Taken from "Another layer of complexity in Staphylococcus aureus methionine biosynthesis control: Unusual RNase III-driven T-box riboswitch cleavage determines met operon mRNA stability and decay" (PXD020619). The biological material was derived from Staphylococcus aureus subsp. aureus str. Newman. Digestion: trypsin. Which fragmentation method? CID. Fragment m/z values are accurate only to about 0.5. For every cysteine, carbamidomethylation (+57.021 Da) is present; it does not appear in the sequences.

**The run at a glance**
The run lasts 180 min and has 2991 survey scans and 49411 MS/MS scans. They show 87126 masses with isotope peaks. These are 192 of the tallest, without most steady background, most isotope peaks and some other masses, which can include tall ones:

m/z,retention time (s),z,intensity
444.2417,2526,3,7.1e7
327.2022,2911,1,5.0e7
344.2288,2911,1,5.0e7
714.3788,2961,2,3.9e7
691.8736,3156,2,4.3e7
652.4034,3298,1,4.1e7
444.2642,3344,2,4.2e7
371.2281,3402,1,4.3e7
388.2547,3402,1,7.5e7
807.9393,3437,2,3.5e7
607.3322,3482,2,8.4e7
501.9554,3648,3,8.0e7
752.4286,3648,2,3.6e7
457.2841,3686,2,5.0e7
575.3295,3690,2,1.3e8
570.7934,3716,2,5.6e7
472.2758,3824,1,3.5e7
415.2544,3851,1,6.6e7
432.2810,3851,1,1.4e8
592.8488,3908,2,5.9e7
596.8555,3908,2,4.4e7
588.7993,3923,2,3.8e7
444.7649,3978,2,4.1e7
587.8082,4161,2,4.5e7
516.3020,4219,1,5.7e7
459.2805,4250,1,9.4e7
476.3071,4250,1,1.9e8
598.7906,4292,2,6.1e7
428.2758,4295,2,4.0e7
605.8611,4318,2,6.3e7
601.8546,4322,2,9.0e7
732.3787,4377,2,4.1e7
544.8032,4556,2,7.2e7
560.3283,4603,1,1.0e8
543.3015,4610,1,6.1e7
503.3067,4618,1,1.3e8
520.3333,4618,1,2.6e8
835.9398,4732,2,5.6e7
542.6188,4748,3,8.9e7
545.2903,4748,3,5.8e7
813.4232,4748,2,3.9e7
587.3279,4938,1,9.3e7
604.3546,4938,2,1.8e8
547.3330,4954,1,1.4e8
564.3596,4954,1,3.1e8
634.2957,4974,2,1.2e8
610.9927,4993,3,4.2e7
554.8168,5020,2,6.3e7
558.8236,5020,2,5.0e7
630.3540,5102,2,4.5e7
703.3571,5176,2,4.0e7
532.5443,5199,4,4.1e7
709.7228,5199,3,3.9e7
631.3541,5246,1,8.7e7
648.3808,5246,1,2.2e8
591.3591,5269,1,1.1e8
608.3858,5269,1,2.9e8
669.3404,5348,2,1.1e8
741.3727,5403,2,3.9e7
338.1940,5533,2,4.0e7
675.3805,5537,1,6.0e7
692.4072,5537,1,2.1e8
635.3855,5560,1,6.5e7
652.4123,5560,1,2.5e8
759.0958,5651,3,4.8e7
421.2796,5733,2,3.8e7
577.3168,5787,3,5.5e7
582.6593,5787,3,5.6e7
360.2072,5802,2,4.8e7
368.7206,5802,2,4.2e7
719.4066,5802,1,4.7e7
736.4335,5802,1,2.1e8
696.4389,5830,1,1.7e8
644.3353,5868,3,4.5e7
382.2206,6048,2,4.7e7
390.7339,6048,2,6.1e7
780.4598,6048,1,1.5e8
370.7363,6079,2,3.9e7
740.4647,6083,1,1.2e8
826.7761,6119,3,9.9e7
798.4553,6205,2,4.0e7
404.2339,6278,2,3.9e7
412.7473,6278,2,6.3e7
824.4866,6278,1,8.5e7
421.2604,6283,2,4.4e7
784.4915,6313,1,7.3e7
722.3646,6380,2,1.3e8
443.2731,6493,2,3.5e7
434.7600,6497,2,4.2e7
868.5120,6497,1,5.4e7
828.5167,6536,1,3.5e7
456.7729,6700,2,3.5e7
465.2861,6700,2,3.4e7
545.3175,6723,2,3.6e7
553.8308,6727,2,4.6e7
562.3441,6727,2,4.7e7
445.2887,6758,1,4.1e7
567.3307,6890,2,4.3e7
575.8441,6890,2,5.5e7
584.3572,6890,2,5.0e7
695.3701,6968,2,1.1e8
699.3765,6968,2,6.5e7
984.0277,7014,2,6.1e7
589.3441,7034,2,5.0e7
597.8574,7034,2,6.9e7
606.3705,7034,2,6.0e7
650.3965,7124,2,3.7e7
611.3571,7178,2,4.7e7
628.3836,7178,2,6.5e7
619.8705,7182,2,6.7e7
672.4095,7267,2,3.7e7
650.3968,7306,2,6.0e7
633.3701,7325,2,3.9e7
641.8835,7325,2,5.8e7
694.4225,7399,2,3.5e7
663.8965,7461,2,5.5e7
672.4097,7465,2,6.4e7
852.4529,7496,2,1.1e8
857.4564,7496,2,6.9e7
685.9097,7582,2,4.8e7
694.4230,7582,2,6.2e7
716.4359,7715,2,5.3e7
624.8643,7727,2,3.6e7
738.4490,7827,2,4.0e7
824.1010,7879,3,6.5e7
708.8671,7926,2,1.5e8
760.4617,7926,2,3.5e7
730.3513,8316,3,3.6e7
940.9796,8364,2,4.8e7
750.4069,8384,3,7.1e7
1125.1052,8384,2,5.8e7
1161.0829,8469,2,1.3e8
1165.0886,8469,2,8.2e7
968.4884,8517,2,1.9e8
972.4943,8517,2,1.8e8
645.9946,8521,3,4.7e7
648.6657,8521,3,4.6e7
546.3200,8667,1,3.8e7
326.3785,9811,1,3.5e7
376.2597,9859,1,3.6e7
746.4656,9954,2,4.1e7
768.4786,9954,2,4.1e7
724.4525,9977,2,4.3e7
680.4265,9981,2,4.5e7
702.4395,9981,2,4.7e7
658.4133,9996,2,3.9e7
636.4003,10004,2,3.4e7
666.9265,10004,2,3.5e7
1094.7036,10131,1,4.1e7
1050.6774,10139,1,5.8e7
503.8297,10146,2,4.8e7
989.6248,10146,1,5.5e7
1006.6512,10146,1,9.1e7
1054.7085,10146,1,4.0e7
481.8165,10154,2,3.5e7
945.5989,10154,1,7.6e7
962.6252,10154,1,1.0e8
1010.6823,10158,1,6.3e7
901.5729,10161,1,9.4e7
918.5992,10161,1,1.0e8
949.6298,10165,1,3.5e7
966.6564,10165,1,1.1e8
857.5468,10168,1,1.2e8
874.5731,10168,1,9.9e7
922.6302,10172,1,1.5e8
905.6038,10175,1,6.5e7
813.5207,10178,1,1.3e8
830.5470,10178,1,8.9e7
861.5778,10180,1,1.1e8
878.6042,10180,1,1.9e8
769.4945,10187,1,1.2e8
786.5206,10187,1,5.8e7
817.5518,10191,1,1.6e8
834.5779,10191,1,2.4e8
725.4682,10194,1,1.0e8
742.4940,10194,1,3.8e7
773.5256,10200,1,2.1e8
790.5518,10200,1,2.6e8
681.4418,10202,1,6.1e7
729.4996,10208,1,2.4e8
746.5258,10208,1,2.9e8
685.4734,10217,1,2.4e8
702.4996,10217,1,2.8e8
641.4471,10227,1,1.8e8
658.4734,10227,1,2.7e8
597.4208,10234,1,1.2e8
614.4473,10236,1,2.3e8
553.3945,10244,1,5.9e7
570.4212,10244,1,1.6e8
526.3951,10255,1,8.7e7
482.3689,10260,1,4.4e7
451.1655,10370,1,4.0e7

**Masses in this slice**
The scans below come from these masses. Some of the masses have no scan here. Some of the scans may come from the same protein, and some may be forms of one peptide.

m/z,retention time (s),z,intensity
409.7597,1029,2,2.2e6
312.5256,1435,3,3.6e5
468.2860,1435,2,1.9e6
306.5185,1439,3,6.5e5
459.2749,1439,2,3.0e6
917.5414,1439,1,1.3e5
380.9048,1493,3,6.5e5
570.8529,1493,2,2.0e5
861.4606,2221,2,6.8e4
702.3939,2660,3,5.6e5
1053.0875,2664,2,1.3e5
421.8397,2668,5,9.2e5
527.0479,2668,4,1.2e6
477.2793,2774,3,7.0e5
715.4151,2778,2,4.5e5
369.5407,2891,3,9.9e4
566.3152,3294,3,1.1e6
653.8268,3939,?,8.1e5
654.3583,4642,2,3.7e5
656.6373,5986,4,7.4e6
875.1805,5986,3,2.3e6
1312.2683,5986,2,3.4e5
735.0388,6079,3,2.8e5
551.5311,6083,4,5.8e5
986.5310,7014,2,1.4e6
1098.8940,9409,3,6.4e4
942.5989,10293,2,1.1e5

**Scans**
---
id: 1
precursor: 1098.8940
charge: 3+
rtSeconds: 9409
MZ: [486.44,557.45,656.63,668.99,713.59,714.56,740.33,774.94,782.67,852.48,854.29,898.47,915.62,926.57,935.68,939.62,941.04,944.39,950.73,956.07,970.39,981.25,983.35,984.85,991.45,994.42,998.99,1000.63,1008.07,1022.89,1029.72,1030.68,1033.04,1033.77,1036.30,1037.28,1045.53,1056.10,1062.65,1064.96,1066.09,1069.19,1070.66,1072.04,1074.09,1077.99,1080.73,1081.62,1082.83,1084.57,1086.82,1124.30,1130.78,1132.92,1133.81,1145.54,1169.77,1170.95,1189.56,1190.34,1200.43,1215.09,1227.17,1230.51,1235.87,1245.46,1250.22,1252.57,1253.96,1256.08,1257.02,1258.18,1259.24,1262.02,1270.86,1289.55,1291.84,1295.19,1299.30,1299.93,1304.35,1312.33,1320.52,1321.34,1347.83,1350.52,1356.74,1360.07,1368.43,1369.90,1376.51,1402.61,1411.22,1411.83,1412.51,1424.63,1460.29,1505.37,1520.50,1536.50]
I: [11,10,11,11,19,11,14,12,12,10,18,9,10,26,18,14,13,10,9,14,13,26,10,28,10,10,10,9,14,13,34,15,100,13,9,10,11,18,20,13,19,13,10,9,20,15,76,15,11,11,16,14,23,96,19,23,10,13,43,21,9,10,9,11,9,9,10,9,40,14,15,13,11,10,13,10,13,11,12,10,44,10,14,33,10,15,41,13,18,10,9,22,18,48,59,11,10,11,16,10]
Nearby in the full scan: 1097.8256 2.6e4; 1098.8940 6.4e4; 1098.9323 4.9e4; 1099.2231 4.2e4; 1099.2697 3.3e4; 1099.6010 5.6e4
ID: ELSGPVATSYTVEGNLLGHISIASDEVVEAAR[Label:13C(6)15N(4)] (prob. 70%)
Source protein: Cmp binding factor 1 (NWMN_1734, A0A0H3KHB0), if the peptide is right
Marked peaks: 1356.74 y(26)++, 1321.34 y(25)++ or b(26)++, 981.25 y(19)++, 1145.54 y(22)++, 1520.50 b(30)++, 1270.86 y(24)++, 1045.53 y(20)++, 1169.77 y(11), 1369.90 y(13), 1227.17 y(23)++, 898.47 y(8)

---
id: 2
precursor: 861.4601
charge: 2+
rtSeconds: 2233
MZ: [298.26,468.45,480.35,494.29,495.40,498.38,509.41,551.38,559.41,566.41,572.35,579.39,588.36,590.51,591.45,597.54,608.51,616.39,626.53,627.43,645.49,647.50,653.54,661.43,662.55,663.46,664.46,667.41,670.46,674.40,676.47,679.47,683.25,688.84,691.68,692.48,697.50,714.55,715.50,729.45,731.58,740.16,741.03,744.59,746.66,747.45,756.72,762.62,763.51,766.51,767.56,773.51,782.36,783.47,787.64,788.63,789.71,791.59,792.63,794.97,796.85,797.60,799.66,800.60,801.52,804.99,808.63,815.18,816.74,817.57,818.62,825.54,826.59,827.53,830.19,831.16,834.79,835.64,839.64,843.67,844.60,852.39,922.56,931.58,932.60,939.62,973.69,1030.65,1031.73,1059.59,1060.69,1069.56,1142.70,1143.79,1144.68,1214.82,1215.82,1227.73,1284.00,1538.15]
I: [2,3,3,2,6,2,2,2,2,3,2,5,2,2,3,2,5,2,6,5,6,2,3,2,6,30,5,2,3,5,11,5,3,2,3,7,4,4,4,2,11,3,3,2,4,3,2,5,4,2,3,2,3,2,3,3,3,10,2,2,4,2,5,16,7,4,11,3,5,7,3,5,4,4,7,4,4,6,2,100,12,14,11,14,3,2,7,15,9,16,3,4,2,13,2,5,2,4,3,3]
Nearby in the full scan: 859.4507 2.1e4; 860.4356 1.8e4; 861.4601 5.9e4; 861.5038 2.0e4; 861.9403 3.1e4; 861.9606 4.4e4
ID: LQEHAIVMHPAPVNR[Label:13C(6)15N(4)] (prob. 99%)
Source protein: Aspartate carbamoyltransferase catalytic subunit (pyrB, A6QGA1)
Marked peaks: 663.46 y(6), 1059.59 b(9), 800.60 y(7), 1030.65 y(9), 931.58 y(8), 852.39 precursor-H2O++, 1143.79 y(10), 676.47 y(12)++, 922.56 b(8), 791.59 b(7), 1031.73 y(9) 13C, 801.52 y(7) 13C, 692.48 b(6), 645.49 y(6)-H2O, 495.40 y(4), 579.39 b(5), 674.40 b(6)-H2O, 1214.82 y(11), 1227.73 b(11), 566.41 y(5), 932.60 y(8) 13C, 480.35 a(4), 1060.69 b(9) 13C, 792.63 b(7) 13C, 1144.68 y(10) 13C, 773.51 b(7)-H2O, 551.38 a(5), 1215.82 y(11) 13C

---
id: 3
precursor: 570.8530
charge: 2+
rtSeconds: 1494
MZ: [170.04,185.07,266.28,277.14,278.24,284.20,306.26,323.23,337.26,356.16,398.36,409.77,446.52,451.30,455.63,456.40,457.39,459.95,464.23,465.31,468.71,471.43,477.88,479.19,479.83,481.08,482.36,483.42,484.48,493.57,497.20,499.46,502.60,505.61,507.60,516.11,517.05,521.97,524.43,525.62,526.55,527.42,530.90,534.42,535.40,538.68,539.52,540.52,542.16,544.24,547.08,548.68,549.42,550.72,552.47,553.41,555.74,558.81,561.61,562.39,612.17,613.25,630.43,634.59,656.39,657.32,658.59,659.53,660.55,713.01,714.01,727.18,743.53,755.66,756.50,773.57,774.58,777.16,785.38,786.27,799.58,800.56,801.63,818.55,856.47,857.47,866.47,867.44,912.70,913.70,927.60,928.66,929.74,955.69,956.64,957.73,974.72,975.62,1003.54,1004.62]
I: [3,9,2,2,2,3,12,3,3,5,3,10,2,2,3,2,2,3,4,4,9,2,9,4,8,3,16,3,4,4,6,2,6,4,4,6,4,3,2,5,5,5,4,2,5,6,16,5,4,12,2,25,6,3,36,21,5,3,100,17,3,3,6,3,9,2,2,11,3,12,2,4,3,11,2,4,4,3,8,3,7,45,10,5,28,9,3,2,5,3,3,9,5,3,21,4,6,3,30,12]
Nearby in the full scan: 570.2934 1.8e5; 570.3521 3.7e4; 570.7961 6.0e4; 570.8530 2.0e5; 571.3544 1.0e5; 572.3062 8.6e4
ID: WK[Label:13C(6)15N(2)]GIR[Label:13C(6)15N(4)]PTVR[Label:13C(6)15N(4)] (prob. 99%)
Source protein: Large ribosomal subunit protein uL2 (rplB, A6QJ89)
Marked peaks: 561.61 precursor-H2O++, 956.64 b(8), 482.36 y(4), 306.26 b(2)-NH3, 659.53 b(5), 409.77 y(7)++, 928.66 a(8), 185.07 y(1), 477.88 y(8)++, 630.43 y(5)-H2O, 818.55 y(7), 957.73 b(8) 13C, 743.53 y(6)-H2O, 284.20 y(2), 323.23 b(2), 660.55 b(5) 13C, 483.42 y(4) 13C, 266.28 y(2)-H2O

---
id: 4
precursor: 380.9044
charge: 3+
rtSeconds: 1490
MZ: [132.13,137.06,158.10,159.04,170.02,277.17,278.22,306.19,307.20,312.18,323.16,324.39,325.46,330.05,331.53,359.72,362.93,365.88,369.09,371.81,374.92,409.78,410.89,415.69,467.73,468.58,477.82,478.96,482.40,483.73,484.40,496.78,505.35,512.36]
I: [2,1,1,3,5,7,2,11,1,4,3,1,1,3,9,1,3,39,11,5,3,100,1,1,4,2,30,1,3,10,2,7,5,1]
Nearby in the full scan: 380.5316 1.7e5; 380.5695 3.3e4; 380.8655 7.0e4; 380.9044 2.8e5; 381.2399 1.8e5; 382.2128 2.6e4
The same neutral mass as scan 3, in a different charge state and at about the same time. The peaks in common include that scan's b(2), y(4), y(7)++ and y(8)++.
ID: WK[Label:13C(6)15N(2)]GIR[Label:13C(6)15N(4)]PTVR[Label:13C(6)15N(4)] (prob. 99%)
Source protein: Large ribosomal subunit protein uL2 (rplB, A6QJ89)
Marked peaks: 409.78 y(7)++, 477.82 y(8)++, 306.19 b(2)-NH3, 482.40 y(4), 323.16 b(2)

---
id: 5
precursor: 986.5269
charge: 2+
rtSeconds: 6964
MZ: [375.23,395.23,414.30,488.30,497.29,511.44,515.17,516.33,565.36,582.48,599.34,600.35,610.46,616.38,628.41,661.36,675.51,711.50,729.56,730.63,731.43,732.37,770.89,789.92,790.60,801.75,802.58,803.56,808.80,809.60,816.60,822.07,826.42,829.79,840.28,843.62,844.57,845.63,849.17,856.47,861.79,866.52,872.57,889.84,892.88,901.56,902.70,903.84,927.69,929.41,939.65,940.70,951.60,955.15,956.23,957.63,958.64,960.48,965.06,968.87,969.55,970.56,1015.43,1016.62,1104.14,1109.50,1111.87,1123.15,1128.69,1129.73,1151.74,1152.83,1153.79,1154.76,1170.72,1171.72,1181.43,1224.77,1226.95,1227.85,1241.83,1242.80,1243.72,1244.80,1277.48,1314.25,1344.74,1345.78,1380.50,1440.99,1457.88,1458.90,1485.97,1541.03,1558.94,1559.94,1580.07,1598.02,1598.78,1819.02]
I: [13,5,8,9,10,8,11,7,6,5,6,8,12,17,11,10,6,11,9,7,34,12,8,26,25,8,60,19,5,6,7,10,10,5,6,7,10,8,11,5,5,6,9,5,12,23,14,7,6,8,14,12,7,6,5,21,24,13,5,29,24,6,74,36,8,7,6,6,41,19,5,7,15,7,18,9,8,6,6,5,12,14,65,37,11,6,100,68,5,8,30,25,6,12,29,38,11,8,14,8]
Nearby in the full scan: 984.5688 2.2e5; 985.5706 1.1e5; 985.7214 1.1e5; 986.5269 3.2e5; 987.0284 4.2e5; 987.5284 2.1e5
ID: GISGVTLTDINVADQLGYK[Label:13C(6)15N(2)] (prob. 99%)
Source protein: Homoserine dehydrogenase (metL, A0A0H3K8E1)
Marked peaks: 1344.74 y(12), 1015.43 y(9), 1345.78 y(12) 13C, 1243.72 y(11), 802.58 y(7), 1128.69 y(10), 1244.80 y(11) 13C, 1016.62 y(9) 13C, 731.43 y(6), 1457.88 y(13), 1558.94 y(14), 1458.90 y(13) 13C, 901.56 y(8), 957.63 b(10), 803.56 y(7) 13C, 1129.73 y(10) 13C, 1170.72 b(12), 616.38 y(5), 902.70 y(8) 13C, 939.65 b(10)-H2O, 375.23 y(3), 1241.83 b(13), 610.46 b(7)-H2O, 732.37 y(6) 13C, 849.17 y(16)-H2O++, 628.41 b(7), 711.50 b(8)-H2O, 844.57 b(9), 497.29 b(6)-H2O, 826.42 b(9)-H2O, 488.30 y(4), 729.56 b(8) or y(13)++, 1171.72 b(12) 13C, 1598.02 b(16), 600.35 a(7), 414.30 b(5), 1152.83 b(12)-H2O, 816.60 a(9), 1224.77 b(13)-NH3, 599.34 y(5)-NH3

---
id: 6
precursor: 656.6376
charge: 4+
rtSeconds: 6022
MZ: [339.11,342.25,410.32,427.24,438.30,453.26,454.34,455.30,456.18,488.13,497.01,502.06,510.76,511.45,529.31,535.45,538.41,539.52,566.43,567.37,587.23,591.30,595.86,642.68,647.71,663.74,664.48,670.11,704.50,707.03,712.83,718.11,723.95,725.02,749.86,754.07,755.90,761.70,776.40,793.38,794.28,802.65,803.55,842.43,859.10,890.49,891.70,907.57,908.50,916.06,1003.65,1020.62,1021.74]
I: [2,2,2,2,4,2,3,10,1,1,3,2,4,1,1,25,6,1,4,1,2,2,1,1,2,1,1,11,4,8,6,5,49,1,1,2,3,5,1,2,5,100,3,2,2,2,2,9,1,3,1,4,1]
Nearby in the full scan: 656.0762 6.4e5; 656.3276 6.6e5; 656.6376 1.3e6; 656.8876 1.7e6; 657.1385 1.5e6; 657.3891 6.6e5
ID: VGNALPLQNIPVGTVVHNIELK[Label:13C(6)15N(2)]PGK[Label:13C(6)15N(2)] (prob. 90%)
Source protein: Large ribosomal subunit protein uL2 (rplB, A6QJ89)
Marked peaks: 802.65 y(15)++, 723.95 y(20)+++, 535.45 y(15)+++ or b(6)-NH3, 455.30 b(5), 907.57 b(9), 704.50 y(13)++, 1020.62 b(10), 438.30 b(5)-NH3, 916.06 y(17)++, 456.18 b(5) 13C, 908.50 b(9) 13C, 1021.74 b(10) 13C

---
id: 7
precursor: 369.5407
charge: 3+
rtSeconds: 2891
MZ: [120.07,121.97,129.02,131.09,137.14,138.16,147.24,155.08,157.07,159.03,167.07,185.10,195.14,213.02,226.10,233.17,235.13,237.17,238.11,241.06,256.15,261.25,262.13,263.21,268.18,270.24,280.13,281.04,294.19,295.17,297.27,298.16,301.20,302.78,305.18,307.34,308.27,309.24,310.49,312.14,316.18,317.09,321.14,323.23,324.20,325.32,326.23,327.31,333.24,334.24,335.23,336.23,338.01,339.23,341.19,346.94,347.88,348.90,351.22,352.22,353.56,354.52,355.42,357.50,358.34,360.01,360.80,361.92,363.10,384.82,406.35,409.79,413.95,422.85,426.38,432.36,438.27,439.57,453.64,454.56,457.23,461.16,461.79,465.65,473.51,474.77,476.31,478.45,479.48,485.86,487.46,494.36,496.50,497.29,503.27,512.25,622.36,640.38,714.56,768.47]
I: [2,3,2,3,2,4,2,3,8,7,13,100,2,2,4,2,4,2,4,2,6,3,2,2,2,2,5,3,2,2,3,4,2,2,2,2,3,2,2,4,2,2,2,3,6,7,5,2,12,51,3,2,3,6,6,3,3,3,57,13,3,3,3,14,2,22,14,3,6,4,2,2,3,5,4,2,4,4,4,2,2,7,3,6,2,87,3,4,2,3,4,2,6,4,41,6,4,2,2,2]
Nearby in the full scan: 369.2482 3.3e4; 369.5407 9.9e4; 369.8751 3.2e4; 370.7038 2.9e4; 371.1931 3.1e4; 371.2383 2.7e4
ID: TGPHFEVLAK[Label:13C(6)15N(2)] (prob. 99%)
Source protein: NmrA-like domain-containing protein (NWMN_2475, A0A0H3KAP5)
Marked peaks: 474.77 y(8)++, 503.27 y(9)++, 357.50 y(6)++, 159.03 b(2), 256.15 b(3), 339.23 y(3), 438.27 y(4), 226.10 y(2), 155.08 y(1), 120.07 imm. F

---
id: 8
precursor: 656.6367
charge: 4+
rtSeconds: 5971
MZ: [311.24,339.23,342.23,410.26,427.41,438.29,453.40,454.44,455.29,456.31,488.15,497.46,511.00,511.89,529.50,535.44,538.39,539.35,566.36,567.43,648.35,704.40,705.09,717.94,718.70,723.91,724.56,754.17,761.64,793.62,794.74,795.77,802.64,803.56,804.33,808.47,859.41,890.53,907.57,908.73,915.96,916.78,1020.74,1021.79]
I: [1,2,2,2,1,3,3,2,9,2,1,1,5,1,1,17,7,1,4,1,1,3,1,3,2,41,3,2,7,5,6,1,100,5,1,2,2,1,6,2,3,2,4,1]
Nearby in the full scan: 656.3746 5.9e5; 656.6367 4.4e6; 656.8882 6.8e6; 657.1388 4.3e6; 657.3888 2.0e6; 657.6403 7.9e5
The same precursor as scan 6. Recurring here: scan 6's b(5), b(9), b(10), y(13)++, y(15)++ and y(20)+++.
ID: VGNALPLQNIPVGTVVHNIELK[Label:13C(6)15N(2)]PGK[Label:13C(6)15N(2)] (prob. 90%)
Source protein: Large ribosomal subunit protein uL2 (rplB, A6QJ89)
Marked peaks: 802.64 y(15)++, 723.91 y(20)+++, 535.44 b(6)-NH3 or y(15)+++, 455.29 b(5), 907.57 b(9), 793.62 b(8), 1020.74 b(10), 704.40 y(13)++, 438.29 b(5)-NH3, 908.73 b(9) 13C, 754.17 y(14)++, 456.31 b(5) 13C, 1021.79 b(10) 13C

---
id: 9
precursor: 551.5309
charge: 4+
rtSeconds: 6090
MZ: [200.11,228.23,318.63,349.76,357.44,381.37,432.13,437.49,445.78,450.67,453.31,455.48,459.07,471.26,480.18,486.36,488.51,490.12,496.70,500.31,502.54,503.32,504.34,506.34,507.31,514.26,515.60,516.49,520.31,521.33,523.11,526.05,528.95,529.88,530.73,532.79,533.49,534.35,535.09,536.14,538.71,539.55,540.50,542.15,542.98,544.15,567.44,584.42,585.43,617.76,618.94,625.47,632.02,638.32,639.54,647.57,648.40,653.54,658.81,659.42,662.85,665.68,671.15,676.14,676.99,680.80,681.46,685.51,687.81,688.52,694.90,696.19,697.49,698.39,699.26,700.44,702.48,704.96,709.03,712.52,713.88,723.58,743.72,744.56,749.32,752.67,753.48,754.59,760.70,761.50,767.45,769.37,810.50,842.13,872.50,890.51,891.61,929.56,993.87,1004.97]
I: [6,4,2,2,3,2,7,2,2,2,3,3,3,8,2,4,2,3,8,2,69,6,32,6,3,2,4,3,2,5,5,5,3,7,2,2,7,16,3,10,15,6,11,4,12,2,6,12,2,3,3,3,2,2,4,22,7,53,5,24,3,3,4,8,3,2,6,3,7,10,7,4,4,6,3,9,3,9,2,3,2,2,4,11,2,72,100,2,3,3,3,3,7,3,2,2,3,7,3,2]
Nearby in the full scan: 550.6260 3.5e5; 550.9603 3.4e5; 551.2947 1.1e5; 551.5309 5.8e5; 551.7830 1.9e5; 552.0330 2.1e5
ID: NIENLNPGDSVDHFFLVHK[Label:13C(6)15N(2)] (prob. 99%)
Source protein: Cmp binding factor 1 (NWMN_1734, A0A0H3KHB0)
Marked peaks: 753.48 y(13)++, 502.54 y(13)+++, 653.54 y(17)-H2O+++, 504.34 y(4), 659.42 y(17)+++, 584.42 b(5), 744.56 y(13)-H2O++, 704.96 y(12)++, 676.14 y(11)++, 471.26 b(4), 698.39 b(6), 228.23 b(2), 699.26 b(6) 13C, 585.43 b(5) 13C

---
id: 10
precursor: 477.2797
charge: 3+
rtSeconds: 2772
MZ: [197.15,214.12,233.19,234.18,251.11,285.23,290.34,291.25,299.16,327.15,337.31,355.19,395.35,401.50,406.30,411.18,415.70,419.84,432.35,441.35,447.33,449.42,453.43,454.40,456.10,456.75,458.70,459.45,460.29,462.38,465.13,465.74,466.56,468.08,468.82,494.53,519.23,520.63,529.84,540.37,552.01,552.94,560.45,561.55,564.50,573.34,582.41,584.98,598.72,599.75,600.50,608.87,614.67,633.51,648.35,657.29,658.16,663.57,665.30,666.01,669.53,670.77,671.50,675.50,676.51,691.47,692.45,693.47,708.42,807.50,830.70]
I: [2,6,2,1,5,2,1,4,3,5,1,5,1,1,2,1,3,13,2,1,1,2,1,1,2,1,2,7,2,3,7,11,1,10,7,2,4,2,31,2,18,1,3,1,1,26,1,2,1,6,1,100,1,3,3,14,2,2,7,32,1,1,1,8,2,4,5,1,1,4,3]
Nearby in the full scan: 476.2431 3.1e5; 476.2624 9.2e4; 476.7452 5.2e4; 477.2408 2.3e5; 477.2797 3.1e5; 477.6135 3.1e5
ID: VNASVEPTLIDK[Label:13C(6)15N(2)]K[Label:13C(6)15N(2)] (prob. 99%)
Source protein: Homoserine dehydrogenase (metL, A0A0H3K8E1)
Marked peaks: 608.87 y(11)++, 666.01 y(12)++, 529.84 y(9)++, 573.34 y(10)++, 657.29 y(12)-H2O++ or y(12)-NH3++, 214.12 b(2), 355.19 b(4)-NH3, 291.25 y(2), 519.23 y(4), 830.70 y(7), 415.70 y(7)++, 285.23 b(3), 406.30 y(3)

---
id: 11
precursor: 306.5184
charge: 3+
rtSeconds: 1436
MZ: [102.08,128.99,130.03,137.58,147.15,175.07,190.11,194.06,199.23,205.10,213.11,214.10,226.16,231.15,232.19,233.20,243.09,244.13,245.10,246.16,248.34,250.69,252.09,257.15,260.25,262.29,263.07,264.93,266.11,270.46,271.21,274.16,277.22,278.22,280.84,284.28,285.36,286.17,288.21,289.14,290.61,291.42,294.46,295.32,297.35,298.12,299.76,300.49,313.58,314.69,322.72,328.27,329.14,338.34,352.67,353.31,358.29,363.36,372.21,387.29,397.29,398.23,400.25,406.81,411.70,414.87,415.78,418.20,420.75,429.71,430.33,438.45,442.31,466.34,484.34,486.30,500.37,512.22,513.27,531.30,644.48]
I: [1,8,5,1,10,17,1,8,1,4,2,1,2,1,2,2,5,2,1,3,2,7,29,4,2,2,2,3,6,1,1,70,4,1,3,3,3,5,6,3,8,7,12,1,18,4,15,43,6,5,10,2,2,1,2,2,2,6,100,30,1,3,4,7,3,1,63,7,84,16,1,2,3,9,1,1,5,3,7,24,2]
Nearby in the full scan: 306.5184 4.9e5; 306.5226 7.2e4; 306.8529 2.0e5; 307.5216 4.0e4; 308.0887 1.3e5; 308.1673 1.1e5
ID: SSDKLIVR (prob. 99%)
Source protein: Large ribosomal subunit protein uL2 (rplB, A6QJ89)
Marked peaks: 372.21 y(6)++ or b(7)++, 274.16 y(2), 415.78 y(7)++, 300.49 precursor-H2O+++, 387.29 y(3), 531.30 b(5), 175.07 b(2) or y(1), 147.15 a(2), 322.72 b(6)++, 194.06 y(3)++, 418.20 b(4), 250.69 y(4)++, 513.27 b(5)-H2O, 266.11 b(5)++, 500.37 y(4)

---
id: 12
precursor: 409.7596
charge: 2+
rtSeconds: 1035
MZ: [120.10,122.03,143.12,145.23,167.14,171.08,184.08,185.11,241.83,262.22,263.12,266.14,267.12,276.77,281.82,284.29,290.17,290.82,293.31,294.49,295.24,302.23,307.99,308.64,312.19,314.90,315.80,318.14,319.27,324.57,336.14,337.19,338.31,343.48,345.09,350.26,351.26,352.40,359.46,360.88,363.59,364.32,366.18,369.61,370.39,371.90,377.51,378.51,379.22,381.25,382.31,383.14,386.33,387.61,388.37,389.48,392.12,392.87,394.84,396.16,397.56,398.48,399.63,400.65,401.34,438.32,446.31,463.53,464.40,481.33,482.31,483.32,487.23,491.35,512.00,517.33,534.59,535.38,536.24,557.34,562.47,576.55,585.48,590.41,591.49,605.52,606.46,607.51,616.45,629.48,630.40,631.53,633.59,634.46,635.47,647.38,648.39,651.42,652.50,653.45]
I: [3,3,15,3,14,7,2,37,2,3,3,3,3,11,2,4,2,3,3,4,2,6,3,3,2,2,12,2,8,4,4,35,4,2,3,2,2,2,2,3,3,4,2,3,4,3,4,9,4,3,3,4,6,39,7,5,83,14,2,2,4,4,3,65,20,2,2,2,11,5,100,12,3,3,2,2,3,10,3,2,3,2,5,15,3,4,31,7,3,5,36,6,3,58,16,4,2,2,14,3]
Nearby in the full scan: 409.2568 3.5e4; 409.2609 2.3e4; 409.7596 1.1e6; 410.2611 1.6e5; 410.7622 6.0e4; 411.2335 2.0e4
Against scan 3, this peptide measures about 322.19 Da lighter. Recurring here: scan 3's y(1), y(2) and y(4). Shifted by that mass: scan 3's b(5) to 337.19 (b(3) here), b(8) to 634.46 (b(6) here).
ID: GIR[Label:13C(6)15N(4)]PTVR[Label:13C(6)15N(4)] (prob. 95%)
Source protein: Large ribosomal subunit protein uL2 (rplB, A6QJ89)
Marked peaks: 482.31 y(4), 400.65 precursor-H2O++, 634.46 b(6), 185.11 y(1), 337.19 b(3), 635.47 b(6) 13C, 143.12 a(2), 167.14 y(1)-H2O, 483.32 y(4) 13C, 315.80 y(5)-H2O++, 535.38 b(5), 319.27 b(3)-H2O, 171.08 b(2), 284.29 y(2), 266.14 y(2)-H2O, 536.24 b(5) 13C, 517.33 b(5)-H2O

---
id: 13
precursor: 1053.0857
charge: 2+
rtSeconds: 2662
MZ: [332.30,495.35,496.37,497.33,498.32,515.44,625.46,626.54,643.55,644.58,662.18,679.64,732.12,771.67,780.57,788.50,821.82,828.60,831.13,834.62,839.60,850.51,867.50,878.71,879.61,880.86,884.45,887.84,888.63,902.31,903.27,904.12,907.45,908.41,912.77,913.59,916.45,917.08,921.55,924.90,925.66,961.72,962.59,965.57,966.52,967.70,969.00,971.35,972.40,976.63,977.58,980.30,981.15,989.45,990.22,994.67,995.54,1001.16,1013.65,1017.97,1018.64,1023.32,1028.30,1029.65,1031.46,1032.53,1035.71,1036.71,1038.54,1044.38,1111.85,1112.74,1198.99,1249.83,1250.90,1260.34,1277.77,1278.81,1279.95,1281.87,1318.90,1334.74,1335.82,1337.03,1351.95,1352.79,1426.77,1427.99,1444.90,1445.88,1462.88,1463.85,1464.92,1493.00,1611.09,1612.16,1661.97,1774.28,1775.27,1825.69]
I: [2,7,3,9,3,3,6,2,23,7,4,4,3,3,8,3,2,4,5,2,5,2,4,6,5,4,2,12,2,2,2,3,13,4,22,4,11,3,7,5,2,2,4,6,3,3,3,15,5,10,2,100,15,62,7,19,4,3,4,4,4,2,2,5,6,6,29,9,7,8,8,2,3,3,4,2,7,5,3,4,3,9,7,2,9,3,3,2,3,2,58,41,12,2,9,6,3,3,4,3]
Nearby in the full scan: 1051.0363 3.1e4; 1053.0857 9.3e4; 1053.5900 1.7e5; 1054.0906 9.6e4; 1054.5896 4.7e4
ID: APIGRPSPMSPWGKPTLGKK (prob. 99%)
Source protein: Large ribosomal subunit protein uL2 (rplB, A6QJ89)
Marked peaks: 980.30 b(19)++, 1462.88 b(14), 1463.85 b(14) 13C, 643.55 y(6), 912.77 y(17)++, 994.67 b(10), 971.35 b(19)-H2O++, 907.45 b(9), 887.84 b(17)++, 916.45 b(18)++, 976.63 b(10)-H2O, 1334.74 b(13), 1611.09 y(15), 1111.85 y(10), 1335.82 b(13) 13C, 1277.77 b(12), 495.35 b(5), 644.58 y(6) 13C, 1612.16 y(15) 13C, 625.46 y(6)-H2O, 1278.81 b(12) 13C, 995.54 b(10) 13C, 828.60 y(8), 679.64 b(7), 908.41 b(9) 13C, 496.37 b(5) 13C, 771.67 y(7), 1444.90 b(14)-H2O, 1112.74 y(10) 13C, 332.30 y(3)

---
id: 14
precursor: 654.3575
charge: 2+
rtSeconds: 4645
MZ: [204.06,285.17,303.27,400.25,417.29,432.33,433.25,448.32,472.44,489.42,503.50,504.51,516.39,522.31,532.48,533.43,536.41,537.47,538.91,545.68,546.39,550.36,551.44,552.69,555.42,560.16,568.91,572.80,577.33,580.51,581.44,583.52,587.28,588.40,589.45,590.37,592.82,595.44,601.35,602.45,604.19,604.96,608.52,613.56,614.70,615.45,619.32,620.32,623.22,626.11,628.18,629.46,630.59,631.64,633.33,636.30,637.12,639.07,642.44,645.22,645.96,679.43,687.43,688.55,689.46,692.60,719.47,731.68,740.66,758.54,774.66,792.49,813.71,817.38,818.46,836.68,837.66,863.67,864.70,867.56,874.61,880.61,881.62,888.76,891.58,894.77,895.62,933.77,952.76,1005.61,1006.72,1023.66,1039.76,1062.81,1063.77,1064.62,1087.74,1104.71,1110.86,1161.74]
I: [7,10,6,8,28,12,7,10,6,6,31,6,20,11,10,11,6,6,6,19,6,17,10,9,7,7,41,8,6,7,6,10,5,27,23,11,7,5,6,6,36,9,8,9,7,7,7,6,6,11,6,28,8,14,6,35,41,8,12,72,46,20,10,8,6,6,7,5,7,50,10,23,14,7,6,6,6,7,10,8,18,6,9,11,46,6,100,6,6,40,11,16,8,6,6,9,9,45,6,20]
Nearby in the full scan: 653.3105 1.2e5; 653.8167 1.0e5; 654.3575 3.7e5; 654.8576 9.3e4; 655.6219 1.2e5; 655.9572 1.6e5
ID: GNLQHELVNVGK (prob. 99%)
Source protein: Large ribosomal subunit protein uL2 (rplB, A6QJ89)
Marked peaks: 895.62 y(8), 645.22 precursor-H2O++, 758.54 y(7), 891.58 b(8), 1104.71 b(10), 568.91 y(10)++, 1005.61 b(9), 503.50 b(9)++ or y(9)-H2O++, 629.46 y(6), 417.29 y(4), 792.49 b(7), 679.43 b(6), 516.39 y(5), 1161.74 b(11), 874.61 b(8)-NH3, 550.36 b(5), 1023.66 y(9), 533.43 b(5)-NH3, 1006.72 b(9) 13C, 626.11 y(11)++, 522.31 a(5), 285.17 b(3), 448.32 y(8)++, 1087.74 b(10)-NH3, 630.59 y(6) 13C, 303.27 y(3)

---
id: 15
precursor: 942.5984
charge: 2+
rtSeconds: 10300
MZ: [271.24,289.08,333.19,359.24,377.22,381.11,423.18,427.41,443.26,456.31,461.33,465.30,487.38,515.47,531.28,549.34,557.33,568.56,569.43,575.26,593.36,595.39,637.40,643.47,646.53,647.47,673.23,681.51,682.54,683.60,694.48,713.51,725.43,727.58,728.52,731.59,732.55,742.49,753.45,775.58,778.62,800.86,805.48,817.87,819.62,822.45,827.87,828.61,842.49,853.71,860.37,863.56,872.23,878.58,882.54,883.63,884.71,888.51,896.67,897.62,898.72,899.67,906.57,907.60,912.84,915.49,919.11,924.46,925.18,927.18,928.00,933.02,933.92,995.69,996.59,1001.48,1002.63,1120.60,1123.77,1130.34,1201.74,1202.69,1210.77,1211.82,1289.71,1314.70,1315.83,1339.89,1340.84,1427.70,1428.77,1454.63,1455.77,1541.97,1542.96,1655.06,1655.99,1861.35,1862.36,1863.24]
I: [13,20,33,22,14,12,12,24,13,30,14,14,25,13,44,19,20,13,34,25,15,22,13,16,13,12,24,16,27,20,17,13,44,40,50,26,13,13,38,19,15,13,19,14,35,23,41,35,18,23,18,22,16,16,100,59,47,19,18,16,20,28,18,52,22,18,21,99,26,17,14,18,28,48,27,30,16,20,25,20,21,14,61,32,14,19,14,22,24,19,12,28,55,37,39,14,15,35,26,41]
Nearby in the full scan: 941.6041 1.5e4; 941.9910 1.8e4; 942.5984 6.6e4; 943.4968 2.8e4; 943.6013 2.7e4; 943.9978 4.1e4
ID: no reliable match

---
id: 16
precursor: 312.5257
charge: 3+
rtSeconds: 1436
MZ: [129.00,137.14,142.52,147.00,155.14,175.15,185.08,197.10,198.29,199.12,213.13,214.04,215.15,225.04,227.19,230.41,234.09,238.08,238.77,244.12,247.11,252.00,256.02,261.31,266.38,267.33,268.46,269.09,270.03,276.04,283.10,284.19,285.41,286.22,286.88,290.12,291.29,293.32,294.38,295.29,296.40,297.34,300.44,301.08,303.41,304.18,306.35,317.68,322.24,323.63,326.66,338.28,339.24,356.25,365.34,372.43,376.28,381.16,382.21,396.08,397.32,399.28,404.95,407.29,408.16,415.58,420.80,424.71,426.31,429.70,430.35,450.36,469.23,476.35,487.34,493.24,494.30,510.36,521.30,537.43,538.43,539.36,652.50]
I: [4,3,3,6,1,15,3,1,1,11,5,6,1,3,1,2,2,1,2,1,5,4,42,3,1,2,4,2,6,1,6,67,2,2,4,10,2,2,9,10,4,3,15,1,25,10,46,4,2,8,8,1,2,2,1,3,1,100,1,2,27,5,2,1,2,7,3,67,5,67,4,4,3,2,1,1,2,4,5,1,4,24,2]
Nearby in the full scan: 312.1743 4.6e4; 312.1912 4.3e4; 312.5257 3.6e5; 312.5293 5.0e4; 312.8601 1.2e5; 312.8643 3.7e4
ID: SSDK[Label:13C(6)15N(2)]LIVR[Label:13C(6)15N(4)] (prob. 99%)
Source protein: Large ribosomal subunit protein uL2 (rplB, A6QJ89)
Marked peaks: 381.16 y(6)++, 424.71 y(7)++, 284.19 y(2), 256.02 y(4)++, 397.32 y(3), 539.36 b(5), 175.15 b(2), 199.12 y(3)++, 290.12 b(3), 323.63 y(5)++, 521.30 b(5)-H2O, 426.31 b(4), 510.36 y(4), 185.08 y(1)

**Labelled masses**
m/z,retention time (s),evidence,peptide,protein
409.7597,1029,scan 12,GIR[Label:13C(6)15N(4)]PTVR[Label:13C(6)15N(4)],rplB
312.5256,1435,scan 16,SSDK[Label:13C(6)15N(2)]LIVR[Label:13C(6)15N(4)],rplB
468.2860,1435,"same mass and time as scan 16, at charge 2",SSDK[Label:13C(6)15N(2)]LIVR[Label:13C(6)15N(4)],rplB
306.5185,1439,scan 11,SSDKLIVR,rplB
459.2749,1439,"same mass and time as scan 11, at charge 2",SSDKLIVR,rplB
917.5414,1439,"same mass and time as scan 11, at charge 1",SSDKLIVR,rplB
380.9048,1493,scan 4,WK[Label:13C(6)15N(2)]GIR[Label:13C(6)15N(4)]PTVR[Label:13C(6)15N(4)],rplB
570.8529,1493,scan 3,WK[Label:13C(6)15N(2)]GIR[Label:13C(6)15N(4)]PTVR[Label:13C(6)15N(4)],rplB
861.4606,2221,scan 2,LQEHAIVMHPAPVNR[Label:13C(6)15N(4)],pyrB
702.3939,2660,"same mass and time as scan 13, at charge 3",APIGRPSPMSPWGKPTLGKK,rplB
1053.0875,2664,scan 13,APIGRPSPMSPWGKPTLGKK,rplB
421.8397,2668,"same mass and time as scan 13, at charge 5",APIGRPSPMSPWGKPTLGKK,rplB
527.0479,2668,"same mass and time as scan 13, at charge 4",APIGRPSPMSPWGKPTLGKK,rplB
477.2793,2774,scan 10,VNASVEPTLIDK[Label:13C(6)15N(2)]K[Label:13C(6)15N(2)],metL
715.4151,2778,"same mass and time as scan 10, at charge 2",VNASVEPTLIDK[Label:13C(6)15N(2)]K[Label:13C(6)15N(2)],metL
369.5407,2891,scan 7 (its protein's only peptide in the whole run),TGPHFEVLAK[Label:13C(6)15N(2)],NmrA-like domain-containing protein (A0A0H3KAP5) (rests on one peptide)
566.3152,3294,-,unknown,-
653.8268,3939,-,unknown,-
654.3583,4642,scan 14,GNLQHELVNVGK,rplB
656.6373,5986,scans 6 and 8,VGNALPLQNIPVGTVVHNIELK[Label:13C(6)15N(2)]PGK[Label:13C(6)15N(2)],rplB
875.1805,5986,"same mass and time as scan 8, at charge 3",VGNALPLQNIPVGTVVHNIELK[Label:13C(6)15N(2)]PGK[Label:13C(6)15N(2)],rplB
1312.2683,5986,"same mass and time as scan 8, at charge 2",VGNALPLQNIPVGTVVHNIELK[Label:13C(6)15N(2)]PGK[Label:13C(6)15N(2)],rplB
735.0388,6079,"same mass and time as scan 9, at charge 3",NIENLNPGDSVDHFFLVHK[Label:13C(6)15N(2)],Cmp binding factor 1 (A0A0H3KHB0)
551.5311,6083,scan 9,NIENLNPGDSVDHFFLVHK[Label:13C(6)15N(2)],Cmp binding factor 1 (A0A0H3KHB0)
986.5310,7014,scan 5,GISGVTLTDINVADQLGYK[Label:13C(6)15N(2)],metL
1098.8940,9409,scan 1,ELSGPVATSYTVEGNLLGHISIASDEVVEAAR[Label:13C(6)15N(4)] (uncertain),"Cmp binding factor 1 (A0A0H3KHB0), if the peptide is right"
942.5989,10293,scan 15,unknown,-

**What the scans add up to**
- Scans 3, 4, 6, 8, 11, 12, 13, 14 and 16: 6 peptides of Large ribosomal subunit protein uL2 (rplB, A6QJ89). These scans cover residues 126-150, 196-207, 213-221, 239-258 and 265-272 of its 277 residues.
- Scans 5 and 10: 2 peptides of Homoserine dehydrogenase (metL, A0A0H3K8E1). These scans cover residues 227-245 and 259-271 of its 426 residues.